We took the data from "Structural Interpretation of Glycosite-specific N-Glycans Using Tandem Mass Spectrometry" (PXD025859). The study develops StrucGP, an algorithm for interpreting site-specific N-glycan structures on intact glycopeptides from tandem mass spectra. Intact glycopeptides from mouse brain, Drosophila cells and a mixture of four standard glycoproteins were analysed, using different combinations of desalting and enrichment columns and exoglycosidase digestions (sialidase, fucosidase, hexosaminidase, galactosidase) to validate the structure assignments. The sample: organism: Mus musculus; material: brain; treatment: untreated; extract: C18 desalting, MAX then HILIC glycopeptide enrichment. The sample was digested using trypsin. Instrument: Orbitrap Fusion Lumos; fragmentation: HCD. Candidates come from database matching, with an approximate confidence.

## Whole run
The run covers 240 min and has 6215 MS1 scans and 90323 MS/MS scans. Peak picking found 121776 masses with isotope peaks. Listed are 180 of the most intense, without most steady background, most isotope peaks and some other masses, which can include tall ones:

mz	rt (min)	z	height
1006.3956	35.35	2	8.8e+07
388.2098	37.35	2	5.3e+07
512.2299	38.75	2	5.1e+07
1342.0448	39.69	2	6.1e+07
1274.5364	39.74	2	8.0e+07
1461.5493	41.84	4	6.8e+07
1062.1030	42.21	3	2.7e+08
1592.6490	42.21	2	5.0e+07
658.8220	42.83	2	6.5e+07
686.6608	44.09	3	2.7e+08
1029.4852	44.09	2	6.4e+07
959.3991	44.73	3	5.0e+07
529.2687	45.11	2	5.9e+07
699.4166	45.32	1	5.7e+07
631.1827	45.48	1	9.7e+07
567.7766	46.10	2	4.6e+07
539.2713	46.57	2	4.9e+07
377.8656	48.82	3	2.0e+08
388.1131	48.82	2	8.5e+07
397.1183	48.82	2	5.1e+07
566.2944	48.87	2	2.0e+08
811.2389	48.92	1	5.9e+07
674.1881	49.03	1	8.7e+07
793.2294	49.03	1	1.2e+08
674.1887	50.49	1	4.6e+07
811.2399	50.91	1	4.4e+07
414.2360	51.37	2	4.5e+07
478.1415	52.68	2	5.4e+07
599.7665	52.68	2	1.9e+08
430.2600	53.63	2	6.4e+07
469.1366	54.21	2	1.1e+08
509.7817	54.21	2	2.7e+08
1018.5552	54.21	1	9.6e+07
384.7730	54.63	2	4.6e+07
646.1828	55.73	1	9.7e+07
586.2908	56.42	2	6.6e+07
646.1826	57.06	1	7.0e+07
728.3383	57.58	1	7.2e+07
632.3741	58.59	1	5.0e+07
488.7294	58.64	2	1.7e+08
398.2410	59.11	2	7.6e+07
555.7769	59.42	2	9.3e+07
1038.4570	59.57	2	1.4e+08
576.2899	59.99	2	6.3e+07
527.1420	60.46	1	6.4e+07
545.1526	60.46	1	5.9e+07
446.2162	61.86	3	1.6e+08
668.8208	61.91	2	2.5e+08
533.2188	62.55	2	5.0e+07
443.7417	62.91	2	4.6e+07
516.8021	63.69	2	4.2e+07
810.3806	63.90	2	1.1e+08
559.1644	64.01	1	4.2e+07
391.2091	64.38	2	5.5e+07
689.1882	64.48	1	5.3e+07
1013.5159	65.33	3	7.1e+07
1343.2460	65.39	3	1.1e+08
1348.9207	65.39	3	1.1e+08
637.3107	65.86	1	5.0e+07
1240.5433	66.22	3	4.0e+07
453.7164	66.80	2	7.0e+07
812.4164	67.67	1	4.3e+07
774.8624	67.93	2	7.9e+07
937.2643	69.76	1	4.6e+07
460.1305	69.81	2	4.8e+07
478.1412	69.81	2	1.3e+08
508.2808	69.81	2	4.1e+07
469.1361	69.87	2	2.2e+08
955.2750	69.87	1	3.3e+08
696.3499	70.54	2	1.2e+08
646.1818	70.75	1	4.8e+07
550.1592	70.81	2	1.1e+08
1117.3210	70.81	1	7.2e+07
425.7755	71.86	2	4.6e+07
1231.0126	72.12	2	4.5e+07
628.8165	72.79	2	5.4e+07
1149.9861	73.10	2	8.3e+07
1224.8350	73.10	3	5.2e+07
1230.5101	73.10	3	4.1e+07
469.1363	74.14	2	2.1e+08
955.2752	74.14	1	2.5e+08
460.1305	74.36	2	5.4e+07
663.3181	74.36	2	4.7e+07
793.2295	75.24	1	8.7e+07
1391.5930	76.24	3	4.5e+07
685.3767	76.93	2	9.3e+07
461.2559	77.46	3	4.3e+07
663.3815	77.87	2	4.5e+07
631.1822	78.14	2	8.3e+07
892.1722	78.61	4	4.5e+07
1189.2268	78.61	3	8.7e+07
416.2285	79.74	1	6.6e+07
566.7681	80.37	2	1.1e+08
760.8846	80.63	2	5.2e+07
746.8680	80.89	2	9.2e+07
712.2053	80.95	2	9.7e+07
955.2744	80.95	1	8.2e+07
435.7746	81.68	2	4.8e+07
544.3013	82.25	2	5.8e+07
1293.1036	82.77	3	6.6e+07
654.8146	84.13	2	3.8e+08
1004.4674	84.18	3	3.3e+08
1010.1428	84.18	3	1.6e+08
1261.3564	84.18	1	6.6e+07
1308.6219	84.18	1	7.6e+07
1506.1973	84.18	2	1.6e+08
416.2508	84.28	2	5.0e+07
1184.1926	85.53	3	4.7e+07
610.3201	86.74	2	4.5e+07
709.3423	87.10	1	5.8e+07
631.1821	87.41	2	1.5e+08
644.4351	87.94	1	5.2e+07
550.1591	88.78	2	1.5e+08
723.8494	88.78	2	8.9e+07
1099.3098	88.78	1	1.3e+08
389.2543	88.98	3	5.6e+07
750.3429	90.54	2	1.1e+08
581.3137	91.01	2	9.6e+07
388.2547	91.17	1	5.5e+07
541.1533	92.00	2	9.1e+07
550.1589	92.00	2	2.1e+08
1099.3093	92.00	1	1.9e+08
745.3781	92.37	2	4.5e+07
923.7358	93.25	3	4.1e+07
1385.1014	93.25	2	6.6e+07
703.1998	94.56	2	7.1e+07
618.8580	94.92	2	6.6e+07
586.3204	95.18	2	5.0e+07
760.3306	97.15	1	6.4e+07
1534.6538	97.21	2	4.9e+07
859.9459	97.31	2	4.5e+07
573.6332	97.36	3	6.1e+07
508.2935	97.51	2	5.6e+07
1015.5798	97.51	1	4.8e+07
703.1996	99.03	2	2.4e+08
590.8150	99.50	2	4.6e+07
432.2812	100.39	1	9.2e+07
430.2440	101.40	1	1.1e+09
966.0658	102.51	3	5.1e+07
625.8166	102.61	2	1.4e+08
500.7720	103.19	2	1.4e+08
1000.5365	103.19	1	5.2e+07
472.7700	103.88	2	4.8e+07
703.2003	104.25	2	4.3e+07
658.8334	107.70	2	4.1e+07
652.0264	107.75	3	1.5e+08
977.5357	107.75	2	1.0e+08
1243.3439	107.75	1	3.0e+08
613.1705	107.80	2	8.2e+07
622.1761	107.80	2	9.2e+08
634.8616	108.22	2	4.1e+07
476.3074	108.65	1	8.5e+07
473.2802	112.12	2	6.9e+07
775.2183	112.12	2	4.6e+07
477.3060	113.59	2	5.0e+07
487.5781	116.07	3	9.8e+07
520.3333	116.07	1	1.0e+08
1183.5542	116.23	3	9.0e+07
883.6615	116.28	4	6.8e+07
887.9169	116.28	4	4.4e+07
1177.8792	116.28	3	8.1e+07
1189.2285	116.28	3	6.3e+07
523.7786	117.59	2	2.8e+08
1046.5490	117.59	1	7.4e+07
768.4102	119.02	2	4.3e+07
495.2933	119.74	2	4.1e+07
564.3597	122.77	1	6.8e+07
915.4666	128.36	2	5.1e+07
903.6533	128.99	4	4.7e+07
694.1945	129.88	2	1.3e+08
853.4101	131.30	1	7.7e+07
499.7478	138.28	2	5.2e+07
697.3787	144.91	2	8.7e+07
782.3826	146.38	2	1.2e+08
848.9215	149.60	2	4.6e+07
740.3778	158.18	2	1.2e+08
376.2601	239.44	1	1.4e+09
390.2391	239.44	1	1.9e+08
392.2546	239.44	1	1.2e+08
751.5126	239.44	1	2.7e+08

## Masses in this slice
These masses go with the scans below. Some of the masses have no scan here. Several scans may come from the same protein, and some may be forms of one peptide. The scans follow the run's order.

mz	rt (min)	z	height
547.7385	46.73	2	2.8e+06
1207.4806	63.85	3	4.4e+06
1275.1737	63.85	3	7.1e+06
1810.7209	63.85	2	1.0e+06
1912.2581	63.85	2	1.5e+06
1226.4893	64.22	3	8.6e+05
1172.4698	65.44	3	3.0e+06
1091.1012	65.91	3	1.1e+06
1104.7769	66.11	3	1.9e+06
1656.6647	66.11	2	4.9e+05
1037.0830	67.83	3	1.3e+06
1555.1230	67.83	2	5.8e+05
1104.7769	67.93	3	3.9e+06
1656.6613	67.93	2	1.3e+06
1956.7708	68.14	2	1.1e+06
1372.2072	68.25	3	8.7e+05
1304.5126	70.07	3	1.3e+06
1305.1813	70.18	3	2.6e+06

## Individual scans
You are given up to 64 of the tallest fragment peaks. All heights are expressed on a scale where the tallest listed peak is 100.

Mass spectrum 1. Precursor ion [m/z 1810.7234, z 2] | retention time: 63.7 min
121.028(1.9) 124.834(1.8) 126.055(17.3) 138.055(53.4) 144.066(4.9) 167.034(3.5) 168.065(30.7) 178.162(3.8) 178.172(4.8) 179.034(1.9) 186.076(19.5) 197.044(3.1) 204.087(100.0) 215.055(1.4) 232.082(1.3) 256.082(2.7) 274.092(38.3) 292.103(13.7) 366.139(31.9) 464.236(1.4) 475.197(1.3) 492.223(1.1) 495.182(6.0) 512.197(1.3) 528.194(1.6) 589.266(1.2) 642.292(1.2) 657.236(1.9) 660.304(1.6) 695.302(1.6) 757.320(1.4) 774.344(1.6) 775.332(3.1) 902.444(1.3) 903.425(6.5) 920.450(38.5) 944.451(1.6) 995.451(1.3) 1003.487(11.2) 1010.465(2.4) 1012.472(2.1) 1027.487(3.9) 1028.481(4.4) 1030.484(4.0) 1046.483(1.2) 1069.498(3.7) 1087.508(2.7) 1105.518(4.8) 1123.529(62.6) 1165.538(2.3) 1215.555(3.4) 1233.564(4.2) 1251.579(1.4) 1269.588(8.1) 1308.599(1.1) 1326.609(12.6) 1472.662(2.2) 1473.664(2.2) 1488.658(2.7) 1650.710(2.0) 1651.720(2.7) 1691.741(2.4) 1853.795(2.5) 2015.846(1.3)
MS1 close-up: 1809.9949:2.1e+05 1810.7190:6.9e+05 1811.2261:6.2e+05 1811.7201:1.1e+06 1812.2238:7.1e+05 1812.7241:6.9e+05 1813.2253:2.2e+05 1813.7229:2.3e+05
Matched peaks:
- 138.055: HexNAc fragment oxonium
- 144.066: HexNAc fragment oxonium
- 168.065: HexNAc-2H2O oxonium
- 186.076: HexNAc-H2O oxonium
- 204.087: HexNAc oxonium
- 274.092: NeuAc-H2O oxonium
- 292.103: NeuAc oxonium
- 366.139: HexHexNAc oxonium
- 475.197: y4-NH3
- 492.223: y4
- 512.197: HexHexNAcFuc oxonium
- 528.194: Hex2HexNAc oxonium
- 589.266: b5
- 642.292: b6-H2O
- 657.236: HexHexNAcNeuAc oxonium
- 660.304: b6
- 757.320: b7-NH3
- 774.344: b7
- 920.450: Y0
- 1123.529: Y1
- 1269.588: Y1+Fuc
- 1326.609: Y2
- 1472.662: Y2+Fuc
- 1473.664: Y2+Fuc iso1
- 1488.658: Y3
- 1650.710: Y4
- 1651.720: Y4 iso1
Top hit: LSVEC[Carbamidomethyl]ANK carrying about 2700 Da of N-glycan of unsettled composition
How sure: 90%
Close rivals: nothing close
Protein: Synaptophysin (Syp, Q62277)

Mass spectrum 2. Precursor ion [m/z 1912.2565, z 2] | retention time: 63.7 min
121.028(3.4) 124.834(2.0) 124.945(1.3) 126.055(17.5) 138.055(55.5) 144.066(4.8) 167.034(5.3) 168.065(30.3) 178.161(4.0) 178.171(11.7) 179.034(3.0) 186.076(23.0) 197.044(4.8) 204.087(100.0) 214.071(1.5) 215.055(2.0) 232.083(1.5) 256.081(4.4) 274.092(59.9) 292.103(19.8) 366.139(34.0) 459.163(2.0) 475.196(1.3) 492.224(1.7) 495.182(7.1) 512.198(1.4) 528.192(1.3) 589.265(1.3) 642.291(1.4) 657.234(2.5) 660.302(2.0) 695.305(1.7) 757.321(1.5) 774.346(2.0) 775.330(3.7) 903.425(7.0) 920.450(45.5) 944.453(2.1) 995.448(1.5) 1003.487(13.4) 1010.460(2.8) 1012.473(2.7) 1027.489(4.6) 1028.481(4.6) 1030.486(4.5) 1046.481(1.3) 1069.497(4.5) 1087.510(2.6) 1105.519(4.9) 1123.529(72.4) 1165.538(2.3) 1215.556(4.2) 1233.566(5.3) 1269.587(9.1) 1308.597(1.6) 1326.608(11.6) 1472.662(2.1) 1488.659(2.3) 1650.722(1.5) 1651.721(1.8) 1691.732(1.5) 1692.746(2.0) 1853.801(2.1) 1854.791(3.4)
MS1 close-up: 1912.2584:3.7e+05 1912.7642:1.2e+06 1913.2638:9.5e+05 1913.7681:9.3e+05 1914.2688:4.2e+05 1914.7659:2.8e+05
Matched peaks:
- 138.055: HexNAc fragment oxonium
- 144.066: HexNAc fragment oxonium
- 168.065: HexNAc-2H2O oxonium
- 186.076: HexNAc-H2O oxonium
- 204.087: HexNAc oxonium
- 274.092: NeuAc-H2O oxonium
- 292.103: NeuAc oxonium
- 366.139: HexHexNAc oxonium
- 475.196: y4-NH3
- 492.224: y4
- 512.198: HexHexNAcFuc oxonium
- 528.192: Hex2HexNAc oxonium
- 589.265: b5
- 642.291: b6-H2O
- 657.234: HexHexNAcNeuAc oxonium
- 660.302: b6
- 757.321: b7-NH3
- 774.346: b7
- 920.450: Y0
- 1123.529: Y1
- 1269.587: Y1+Fuc
- 1326.608: Y2
- 1472.662: Y2+Fuc
- 1488.659: Y3
- 1650.722: Y4
- 1651.721: Y4 iso1
Top hit: LSVEC[Carbamidomethyl]ANK carrying about 2903 Da of N-glycan of unsettled composition
How sure: 90%
Close rivals: nothing close
Protein: Synaptophysin (Syp, Q62277)

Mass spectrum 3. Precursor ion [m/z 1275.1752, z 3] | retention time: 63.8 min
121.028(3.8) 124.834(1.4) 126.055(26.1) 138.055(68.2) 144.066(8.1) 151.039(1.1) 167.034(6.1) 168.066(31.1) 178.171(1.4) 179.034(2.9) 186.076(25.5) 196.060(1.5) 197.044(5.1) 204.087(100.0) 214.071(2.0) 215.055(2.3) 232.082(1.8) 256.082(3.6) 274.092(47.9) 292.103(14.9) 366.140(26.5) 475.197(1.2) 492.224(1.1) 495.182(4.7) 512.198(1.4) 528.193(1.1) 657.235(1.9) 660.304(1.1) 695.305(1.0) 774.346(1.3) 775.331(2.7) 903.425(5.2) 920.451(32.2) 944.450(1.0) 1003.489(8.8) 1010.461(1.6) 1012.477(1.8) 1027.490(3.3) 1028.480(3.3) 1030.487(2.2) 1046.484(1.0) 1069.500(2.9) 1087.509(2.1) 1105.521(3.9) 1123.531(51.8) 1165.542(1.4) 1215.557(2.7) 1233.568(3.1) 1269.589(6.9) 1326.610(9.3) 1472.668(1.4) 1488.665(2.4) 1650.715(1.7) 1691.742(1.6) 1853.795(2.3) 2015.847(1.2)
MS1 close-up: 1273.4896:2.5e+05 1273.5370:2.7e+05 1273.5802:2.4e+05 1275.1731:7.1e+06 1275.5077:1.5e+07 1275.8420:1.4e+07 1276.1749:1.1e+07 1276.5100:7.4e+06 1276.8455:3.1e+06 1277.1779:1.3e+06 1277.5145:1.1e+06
Matched peaks:
- 138.055: HexNAc fragment oxonium
- 144.066: HexNAc fragment oxonium
- 168.066: HexNAc-2H2O oxonium
- 186.076: HexNAc-H2O oxonium
- 204.087: HexNAc oxonium
- 274.092: NeuAc-H2O oxonium
- 292.103: NeuAc oxonium
- 366.140: HexHexNAc oxonium
- 475.197: y4-NH3
- 492.224: y4
- 512.198: HexHexNAcFuc oxonium
- 528.193: Hex2HexNAc oxonium
- 657.235: HexHexNAcNeuAc oxonium
- 660.304: b6
- 774.346: b7
- 920.451: Y0
- 1123.531: Y1
- 1269.589: Y1+Fuc
- 1326.610: Y2
- 1472.668: Y2+Fuc
- 1488.665: Y3
- 1650.715: Y4
Top hit: LSVEC[Carbamidomethyl]ANK with an N-glycan of about 2903 Da, composition not settled
How sure: 90%
Close rivals: nothing close
Protein: Synaptophysin (Syp, Q62277)

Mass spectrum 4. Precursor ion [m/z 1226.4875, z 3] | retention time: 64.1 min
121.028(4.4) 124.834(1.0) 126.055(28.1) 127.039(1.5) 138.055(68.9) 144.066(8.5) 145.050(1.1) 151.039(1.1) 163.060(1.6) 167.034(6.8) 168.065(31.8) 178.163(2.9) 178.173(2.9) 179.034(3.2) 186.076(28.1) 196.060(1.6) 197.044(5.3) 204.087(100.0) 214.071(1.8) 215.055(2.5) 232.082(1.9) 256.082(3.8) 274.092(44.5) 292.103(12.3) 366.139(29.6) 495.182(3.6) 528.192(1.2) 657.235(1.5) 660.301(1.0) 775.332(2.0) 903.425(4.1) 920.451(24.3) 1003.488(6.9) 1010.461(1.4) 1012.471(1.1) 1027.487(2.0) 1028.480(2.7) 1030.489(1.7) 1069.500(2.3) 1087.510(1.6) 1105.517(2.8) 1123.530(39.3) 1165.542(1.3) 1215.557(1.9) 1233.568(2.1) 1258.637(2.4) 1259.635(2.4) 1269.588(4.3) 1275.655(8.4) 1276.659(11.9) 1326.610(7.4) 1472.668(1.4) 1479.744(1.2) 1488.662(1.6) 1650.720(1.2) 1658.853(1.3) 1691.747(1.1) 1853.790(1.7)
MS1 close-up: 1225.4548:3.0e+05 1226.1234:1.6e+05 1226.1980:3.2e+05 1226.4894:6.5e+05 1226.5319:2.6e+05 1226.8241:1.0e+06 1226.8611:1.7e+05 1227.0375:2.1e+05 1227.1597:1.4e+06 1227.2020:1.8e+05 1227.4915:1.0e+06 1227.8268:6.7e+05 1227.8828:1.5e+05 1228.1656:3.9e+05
Matched peaks: nothing assigned
Top hit: unidentified

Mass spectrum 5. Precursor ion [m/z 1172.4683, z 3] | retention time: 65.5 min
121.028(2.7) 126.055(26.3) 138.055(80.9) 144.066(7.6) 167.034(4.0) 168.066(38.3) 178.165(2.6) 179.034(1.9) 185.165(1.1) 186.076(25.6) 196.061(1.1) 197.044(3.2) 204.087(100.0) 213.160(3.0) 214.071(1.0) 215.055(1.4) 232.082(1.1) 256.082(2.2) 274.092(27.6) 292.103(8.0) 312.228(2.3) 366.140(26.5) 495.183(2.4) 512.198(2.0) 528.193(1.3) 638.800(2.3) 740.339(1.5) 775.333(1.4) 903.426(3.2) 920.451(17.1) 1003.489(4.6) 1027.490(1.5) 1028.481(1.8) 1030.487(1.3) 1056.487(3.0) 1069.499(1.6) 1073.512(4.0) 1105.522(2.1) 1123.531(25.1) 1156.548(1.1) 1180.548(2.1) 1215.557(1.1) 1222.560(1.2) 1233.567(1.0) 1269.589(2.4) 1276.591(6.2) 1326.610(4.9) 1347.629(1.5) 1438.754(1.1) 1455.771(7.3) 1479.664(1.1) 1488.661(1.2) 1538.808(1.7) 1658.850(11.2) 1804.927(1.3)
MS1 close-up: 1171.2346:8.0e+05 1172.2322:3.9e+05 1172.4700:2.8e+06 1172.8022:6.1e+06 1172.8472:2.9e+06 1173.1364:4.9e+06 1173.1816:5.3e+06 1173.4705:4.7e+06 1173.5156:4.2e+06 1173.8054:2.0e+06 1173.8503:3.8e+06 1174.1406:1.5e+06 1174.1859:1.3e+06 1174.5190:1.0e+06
Matched peaks: nothing assigned
Top hit: no peptide assigned

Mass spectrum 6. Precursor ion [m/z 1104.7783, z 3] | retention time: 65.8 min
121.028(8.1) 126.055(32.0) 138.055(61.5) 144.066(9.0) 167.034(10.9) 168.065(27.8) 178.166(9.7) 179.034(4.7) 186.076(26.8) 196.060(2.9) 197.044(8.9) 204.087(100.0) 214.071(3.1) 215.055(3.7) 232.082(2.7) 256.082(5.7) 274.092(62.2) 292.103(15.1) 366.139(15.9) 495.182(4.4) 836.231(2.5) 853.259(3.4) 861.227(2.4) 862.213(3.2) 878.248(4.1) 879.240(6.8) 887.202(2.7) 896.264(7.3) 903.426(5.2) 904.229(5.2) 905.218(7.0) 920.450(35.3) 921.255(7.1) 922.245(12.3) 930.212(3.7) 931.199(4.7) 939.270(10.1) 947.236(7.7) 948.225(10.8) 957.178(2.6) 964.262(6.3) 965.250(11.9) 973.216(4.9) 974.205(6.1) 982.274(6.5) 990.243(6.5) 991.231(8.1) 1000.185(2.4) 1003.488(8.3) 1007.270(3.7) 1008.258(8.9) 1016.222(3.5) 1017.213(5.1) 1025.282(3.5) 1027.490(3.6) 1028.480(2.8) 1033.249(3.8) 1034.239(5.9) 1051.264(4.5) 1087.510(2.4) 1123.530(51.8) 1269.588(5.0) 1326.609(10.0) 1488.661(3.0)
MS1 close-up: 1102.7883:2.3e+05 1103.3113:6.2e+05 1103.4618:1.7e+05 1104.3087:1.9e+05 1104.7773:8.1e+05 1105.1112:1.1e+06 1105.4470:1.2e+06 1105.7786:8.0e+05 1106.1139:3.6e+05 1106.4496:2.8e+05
Matched peaks: nothing assigned
Top hit: unassigned

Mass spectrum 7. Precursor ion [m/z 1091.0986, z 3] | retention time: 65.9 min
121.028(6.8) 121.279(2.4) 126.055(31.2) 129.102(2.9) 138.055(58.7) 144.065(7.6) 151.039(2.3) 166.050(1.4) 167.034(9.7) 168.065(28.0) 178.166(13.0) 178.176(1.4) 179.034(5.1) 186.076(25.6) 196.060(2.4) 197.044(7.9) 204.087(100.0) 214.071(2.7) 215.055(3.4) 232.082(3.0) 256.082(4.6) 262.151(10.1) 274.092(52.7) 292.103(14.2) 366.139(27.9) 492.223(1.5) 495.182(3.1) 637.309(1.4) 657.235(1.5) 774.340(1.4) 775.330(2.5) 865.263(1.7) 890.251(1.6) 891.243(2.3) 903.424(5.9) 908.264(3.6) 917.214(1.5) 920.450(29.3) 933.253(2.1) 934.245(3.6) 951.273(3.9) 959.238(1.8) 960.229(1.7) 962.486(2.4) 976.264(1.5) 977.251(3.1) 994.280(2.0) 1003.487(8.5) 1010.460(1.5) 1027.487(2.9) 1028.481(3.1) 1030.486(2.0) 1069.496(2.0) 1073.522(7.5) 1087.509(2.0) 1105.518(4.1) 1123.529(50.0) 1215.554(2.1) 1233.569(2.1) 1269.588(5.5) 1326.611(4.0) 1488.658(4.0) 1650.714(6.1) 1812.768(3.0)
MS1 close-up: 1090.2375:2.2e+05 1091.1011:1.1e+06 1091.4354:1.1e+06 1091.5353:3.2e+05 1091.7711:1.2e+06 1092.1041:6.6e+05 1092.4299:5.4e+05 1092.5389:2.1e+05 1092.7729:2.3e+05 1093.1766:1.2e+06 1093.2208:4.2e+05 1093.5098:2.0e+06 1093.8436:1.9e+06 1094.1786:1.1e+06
Matched peaks:
- 129.102: y1-H2O
- 138.055: HexNAc fragment oxonium
- 144.065: HexNAc fragment oxonium
- 168.065: HexNAc-2H2O oxonium
- 186.076: HexNAc-H2O oxonium
- 204.087: HexNAc oxonium
- 274.092: NeuAc-H2O oxonium
- 292.103: NeuAc oxonium
- 366.139: HexHexNAc oxonium
- 492.223: y4
- 657.235: HexHexNAcNeuAc oxonium
- 774.340: b7
- 920.450: Y0
- 1123.529: Y1
- 1269.588: Y1+Fuc
- 1326.611: Y2
- 1488.658: Y3
- 1650.714: Y4
- 1812.768: Y5
Top hit: LSVEC[Carbamidomethyl]AN[Glycan:HexNAc4Hex5Fuc1NeuAc2]K
How sure: 90%
Close rivals: nothing close
Protein: Synaptophysin (Syp, Q62277)

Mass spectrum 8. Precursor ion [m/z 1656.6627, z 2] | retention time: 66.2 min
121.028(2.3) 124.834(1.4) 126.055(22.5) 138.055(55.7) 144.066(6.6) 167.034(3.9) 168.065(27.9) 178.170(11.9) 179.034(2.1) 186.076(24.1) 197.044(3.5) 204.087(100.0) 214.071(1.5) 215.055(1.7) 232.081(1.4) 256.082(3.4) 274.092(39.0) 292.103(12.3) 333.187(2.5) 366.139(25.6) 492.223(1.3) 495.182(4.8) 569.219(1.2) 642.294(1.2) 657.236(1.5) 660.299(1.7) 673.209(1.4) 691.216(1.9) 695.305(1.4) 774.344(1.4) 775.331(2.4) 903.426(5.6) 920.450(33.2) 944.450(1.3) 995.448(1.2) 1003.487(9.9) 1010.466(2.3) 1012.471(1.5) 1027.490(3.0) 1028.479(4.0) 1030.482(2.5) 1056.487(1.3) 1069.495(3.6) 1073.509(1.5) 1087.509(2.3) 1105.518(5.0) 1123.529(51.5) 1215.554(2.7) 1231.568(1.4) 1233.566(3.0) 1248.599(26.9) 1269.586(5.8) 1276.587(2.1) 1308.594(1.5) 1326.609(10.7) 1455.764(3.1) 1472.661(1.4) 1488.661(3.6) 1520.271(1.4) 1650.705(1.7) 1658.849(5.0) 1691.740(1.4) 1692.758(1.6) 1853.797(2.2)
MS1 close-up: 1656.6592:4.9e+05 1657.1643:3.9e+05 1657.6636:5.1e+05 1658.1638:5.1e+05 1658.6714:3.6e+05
Matched peaks:
- 138.055: HexNAc fragment oxonium
- 144.066: HexNAc fragment oxonium
- 168.065: HexNAc-2H2O oxonium
- 186.076: HexNAc-H2O oxonium
- 204.087: HexNAc oxonium
- 274.092: NeuAc-H2O oxonium
- 292.103: NeuAc oxonium
- 366.139: HexHexNAc oxonium
- 492.223: y4
- 642.294: b6-H2O
- 657.236: HexHexNAcNeuAc oxonium
- 660.299: b6
- 774.344: b7
- 920.450: Y0
- 1123.529: Y1
- 1269.586: Y1+Fuc
- 1326.609: Y2
- 1472.661: Y2+Fuc
- 1488.661: Y3
- 1650.705: Y4
Top hit: LSVEC[Carbamidomethyl]AN[Glycan:HexNAc5Hex4Fuc1NeuAc2]K
How sure: 90%
Close rivals: nothing close
Protein: Synaptophysin (Syp, Q62277)

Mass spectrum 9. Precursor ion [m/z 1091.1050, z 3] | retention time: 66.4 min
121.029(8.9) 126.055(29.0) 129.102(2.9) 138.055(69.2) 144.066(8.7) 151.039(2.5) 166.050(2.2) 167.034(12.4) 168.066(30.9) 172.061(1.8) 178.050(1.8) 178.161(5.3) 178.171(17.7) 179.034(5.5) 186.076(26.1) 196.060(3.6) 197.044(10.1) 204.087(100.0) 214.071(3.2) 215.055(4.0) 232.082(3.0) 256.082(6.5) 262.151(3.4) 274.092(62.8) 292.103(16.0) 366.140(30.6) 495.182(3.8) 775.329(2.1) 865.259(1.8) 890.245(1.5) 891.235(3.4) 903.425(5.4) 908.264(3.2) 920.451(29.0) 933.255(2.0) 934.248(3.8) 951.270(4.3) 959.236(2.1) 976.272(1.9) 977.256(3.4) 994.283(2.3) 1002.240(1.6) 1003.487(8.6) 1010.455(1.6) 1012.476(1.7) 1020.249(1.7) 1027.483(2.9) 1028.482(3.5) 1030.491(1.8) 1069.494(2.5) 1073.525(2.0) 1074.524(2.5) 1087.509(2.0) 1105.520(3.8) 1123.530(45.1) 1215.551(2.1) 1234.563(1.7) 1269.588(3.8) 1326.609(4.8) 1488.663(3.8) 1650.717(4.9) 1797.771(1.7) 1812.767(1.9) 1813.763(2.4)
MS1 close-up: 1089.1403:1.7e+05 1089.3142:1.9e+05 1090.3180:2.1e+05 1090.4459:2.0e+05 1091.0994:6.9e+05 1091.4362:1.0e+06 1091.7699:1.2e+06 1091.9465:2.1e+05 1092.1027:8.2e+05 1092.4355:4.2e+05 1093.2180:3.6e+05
Matched peaks: nothing assigned
Top hit: none found

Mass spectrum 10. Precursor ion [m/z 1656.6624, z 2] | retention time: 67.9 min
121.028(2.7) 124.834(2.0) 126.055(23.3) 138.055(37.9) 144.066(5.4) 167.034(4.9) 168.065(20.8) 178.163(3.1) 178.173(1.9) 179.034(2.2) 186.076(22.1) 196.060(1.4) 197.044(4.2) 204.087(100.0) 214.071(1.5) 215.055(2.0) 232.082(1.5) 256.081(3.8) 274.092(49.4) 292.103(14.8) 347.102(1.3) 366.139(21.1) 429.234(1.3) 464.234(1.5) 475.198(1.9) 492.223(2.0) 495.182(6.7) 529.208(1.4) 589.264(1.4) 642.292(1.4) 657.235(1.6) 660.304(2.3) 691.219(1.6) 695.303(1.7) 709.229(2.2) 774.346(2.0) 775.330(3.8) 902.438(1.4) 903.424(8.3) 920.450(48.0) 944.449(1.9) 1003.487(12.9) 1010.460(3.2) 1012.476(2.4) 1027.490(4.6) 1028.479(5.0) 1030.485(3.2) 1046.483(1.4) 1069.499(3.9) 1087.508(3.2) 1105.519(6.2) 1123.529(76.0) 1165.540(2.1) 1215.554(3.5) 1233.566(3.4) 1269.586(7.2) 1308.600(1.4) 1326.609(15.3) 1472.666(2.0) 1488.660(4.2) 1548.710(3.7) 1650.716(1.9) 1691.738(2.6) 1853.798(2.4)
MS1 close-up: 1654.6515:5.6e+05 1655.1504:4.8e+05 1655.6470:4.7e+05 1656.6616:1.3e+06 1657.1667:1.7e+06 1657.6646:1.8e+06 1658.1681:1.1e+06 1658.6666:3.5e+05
Matched peaks:
- 138.055: HexNAc fragment oxonium
- 144.066: HexNAc fragment oxonium
- 168.065: HexNAc-2H2O oxonium
- 186.076: HexNAc-H2O oxonium
- 204.087: HexNAc oxonium
- 274.092: NeuAc-H2O oxonium
- 292.103: NeuAc oxonium
- 366.139: HexHexNAc oxonium
- 429.234: b4
- 475.198: y4-NH3
- 492.223: y4
- 589.264: b5
- 642.292: b6-H2O
- 657.235: HexHexNAcNeuAc oxonium
- 660.304: b6
- 774.346: b7
- 920.450: Y0
- 1123.529: Y1
- 1269.586: Y1+Fuc
- 1326.609: Y2
- 1472.666: Y2+Fuc
- 1488.660: Y3
- 1650.716: Y4
Top hit: LSVEC[Carbamidomethyl]AN[Glycan:HexNAc5Hex4Fuc1NeuAc2]K
How sure: 90%
Close rivals: nothing close
Protein: Synaptophysin (Syp, Q62277)

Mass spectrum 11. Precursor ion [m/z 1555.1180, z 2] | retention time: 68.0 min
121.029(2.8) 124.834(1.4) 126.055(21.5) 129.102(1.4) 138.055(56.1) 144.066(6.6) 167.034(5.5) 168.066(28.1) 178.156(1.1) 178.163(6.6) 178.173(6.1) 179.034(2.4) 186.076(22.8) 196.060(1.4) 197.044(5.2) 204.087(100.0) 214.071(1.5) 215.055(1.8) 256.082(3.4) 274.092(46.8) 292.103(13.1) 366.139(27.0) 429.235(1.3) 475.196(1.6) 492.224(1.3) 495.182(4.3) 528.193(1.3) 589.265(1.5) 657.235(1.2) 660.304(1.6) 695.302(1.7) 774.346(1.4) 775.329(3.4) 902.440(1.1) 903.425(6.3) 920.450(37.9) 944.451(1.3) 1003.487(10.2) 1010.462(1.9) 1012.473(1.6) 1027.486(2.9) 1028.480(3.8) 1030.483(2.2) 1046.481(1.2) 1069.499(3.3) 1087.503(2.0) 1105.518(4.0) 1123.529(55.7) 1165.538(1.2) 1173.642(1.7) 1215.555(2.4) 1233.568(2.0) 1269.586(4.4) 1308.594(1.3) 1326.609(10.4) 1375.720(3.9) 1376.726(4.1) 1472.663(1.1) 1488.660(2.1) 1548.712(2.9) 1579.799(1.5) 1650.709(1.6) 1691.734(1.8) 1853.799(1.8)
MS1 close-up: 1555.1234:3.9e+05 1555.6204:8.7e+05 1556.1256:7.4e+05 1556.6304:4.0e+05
Matched peaks:
- 129.102: y1-H2O
- 138.055: HexNAc fragment oxonium
- 144.066: HexNAc fragment oxonium
- 168.066: HexNAc-2H2O oxonium
- 186.076: HexNAc-H2O oxonium
- 204.087: HexNAc oxonium
- 274.092: NeuAc-H2O oxonium
- 292.103: NeuAc oxonium
- 366.139: HexHexNAc oxonium
- 429.235: b4
- 475.196: y4-NH3
- 492.224: y4
- 528.193: Hex2HexNAc oxonium
- 589.265: b5
- 657.235: HexHexNAcNeuAc oxonium
- 660.304: b6
- 774.346: b7
- 920.450: Y0
- 1123.529: Y1
- 1269.586: Y1+Fuc
- 1326.609: Y2
- 1472.663: Y2+Fuc
- 1488.660: Y3
- 1650.709: Y4
Top hit: LSVEC[Carbamidomethyl]AN[Glycan:HexNAc4Hex4Fuc1NeuAc2]K
How sure: 90%
Close rivals: nothing close
Protein: Synaptophysin (Syp, Q62277)

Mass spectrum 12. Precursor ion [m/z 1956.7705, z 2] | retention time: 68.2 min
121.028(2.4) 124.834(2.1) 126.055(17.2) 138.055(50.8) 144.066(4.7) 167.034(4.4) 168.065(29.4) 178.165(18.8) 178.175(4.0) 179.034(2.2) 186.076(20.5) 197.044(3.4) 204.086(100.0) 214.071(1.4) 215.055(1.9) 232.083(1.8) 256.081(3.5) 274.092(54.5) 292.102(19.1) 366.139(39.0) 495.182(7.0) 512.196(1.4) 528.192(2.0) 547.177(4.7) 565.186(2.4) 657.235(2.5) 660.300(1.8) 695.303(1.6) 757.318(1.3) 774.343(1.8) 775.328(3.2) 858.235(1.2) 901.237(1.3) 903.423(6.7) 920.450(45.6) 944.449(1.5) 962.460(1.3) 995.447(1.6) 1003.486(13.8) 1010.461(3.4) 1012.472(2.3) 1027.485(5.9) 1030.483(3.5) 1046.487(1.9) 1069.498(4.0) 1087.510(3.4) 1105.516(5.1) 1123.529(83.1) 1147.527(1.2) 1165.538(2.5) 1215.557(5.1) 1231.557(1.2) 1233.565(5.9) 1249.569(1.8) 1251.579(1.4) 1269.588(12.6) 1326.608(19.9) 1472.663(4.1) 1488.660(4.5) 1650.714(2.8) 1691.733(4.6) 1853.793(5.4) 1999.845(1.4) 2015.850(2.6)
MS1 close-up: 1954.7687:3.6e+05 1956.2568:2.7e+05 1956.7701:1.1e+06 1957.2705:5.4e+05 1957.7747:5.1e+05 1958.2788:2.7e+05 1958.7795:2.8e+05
Matched peaks:
- 138.055: HexNAc fragment oxonium
- 144.066: HexNAc fragment oxonium
- 168.065: HexNAc-2H2O oxonium
- 186.076: HexNAc-H2O oxonium
- 204.086: HexNAc oxonium
- 274.092: NeuAc-H2O oxonium
- 292.102: NeuAc oxonium
- 366.139: HexHexNAc oxonium
- 512.196: HexHexNAcFuc oxonium
- 528.192: Hex2HexNAc oxonium
- 657.235: HexHexNAcNeuAc oxonium
- 660.300: b6
- 757.318: b7-NH3
- 774.343: b7
- 920.450: Y0
- 1123.529: Y1
- 1269.588: Y1+Fuc
- 1326.608: Y2
- 1472.663: Y2+Fuc
- 1488.660: Y3
- 1650.714: Y4
Top hit: LSVEC[Carbamidomethyl]ANK with an N-glycan of about 2991 Da, composition not settled, taking the precursor as the M+1 isotope peak
How sure: 90%
Close rivals: nothing close
Protein: Synaptophysin (Syp, Q62277)

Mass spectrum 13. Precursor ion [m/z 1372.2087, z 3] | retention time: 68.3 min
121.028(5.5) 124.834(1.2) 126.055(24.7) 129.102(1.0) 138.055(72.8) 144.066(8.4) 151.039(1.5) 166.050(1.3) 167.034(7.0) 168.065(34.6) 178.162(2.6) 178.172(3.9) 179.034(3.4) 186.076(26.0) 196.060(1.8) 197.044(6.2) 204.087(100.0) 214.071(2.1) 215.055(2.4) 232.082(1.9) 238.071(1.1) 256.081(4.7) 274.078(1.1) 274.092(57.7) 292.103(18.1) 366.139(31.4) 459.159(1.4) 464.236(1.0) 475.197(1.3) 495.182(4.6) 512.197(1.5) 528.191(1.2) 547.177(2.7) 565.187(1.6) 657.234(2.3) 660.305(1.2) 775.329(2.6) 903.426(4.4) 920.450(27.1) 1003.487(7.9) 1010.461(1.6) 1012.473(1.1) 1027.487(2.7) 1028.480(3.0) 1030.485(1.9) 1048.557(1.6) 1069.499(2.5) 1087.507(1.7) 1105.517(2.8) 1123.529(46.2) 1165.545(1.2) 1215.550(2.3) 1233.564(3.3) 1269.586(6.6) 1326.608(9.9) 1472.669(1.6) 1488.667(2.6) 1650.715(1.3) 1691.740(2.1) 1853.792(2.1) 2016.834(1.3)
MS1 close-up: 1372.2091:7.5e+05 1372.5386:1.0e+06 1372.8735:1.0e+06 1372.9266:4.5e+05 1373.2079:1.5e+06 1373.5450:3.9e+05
Matched peaks: nothing assigned
Top hit: none found

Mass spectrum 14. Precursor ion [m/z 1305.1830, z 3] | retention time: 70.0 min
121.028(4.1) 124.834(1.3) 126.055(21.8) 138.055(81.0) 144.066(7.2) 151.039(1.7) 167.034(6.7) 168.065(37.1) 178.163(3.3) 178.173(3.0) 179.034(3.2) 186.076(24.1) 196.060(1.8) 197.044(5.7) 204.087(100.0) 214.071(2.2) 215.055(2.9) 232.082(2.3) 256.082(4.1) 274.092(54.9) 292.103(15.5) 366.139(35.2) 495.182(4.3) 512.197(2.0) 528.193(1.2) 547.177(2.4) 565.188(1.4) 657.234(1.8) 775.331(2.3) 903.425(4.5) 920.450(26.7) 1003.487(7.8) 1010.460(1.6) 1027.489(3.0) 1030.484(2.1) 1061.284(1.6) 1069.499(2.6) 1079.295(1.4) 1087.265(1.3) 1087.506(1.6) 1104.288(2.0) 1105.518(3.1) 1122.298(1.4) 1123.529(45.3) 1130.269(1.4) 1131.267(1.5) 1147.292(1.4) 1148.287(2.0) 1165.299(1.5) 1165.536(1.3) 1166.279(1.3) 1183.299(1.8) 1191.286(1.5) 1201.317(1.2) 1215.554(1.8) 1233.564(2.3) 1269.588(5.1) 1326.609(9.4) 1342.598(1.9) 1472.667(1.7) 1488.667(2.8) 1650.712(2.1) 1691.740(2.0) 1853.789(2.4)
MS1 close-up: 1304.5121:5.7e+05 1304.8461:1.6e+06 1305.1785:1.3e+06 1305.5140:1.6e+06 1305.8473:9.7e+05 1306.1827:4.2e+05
Matched peaks: nothing assigned
Top hit: unassigned

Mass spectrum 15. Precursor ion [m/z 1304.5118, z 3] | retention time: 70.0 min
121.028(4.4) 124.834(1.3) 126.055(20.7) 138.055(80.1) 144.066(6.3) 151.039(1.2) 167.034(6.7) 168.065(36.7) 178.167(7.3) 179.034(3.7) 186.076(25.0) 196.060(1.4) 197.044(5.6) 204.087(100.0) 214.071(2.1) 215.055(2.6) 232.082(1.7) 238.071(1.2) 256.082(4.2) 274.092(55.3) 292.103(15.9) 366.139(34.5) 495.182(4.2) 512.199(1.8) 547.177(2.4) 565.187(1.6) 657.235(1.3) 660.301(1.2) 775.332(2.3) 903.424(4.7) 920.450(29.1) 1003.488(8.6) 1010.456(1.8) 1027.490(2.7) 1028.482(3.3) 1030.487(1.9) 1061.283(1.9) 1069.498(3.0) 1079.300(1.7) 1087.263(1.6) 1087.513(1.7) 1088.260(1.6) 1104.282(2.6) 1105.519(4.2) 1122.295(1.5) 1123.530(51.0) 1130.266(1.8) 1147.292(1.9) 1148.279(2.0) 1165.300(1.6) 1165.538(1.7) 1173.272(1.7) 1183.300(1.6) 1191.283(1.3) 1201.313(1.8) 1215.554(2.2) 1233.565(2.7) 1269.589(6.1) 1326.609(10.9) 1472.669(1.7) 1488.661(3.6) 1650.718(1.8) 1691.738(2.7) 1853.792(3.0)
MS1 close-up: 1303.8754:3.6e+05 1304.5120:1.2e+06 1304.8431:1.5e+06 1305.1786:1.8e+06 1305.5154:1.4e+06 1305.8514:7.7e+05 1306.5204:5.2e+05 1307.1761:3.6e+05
Matched peaks: nothing assigned
Top hit: no reliable match

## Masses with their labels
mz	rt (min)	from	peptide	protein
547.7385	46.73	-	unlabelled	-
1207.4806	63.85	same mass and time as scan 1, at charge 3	LSVEC[Carbamidomethyl]ANK carrying about 2700 Da of N-glycan of unsettled composition	Syp
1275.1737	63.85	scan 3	LSVEC[Carbamidomethyl]ANK with an N-glycan of about 2903 Da, composition not settled	Syp
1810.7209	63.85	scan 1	LSVEC[Carbamidomethyl]ANK with an N-glycan of about 2700 Da, composition not settled	Syp
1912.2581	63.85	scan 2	LSVEC[Carbamidomethyl]ANK with an N-glycan of about 2903 Da, composition not settled	Syp
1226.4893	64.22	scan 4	unlabelled	-
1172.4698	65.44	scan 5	unlabelled	-
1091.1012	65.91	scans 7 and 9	LSVEC[Carbamidomethyl]AN[Glycan:HexNAc4Hex5Fuc1NeuAc2]K	Syp
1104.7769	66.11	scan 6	unlabelled	-
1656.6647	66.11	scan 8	LSVEC[Carbamidomethyl]AN[Glycan:HexNAc5Hex4Fuc1NeuAc2]K	Syp
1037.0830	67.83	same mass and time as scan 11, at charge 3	LSVEC[Carbamidomethyl]AN[Glycan:HexNAc4Hex4Fuc1NeuAc2]K	Syp
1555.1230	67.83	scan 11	LSVEC[Carbamidomethyl]AN[Glycan:HexNAc4Hex4Fuc1NeuAc2]K	Syp
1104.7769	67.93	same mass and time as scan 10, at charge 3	LSVEC[Carbamidomethyl]AN[Glycan:HexNAc5Hex4Fuc1NeuAc2]K	Syp
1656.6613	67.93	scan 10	LSVEC[Carbamidomethyl]AN[Glycan:HexNAc5Hex4Fuc1NeuAc2]K	Syp
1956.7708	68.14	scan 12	LSVEC[Carbamidomethyl]ANK, glycosylated (about 2991 Da of glycan, composition uncertain), taking the precursor as the M+1 isotope peak	Syp
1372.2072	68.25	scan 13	unlabelled	-
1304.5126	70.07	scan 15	unlabelled	-
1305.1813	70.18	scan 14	unlabelled	-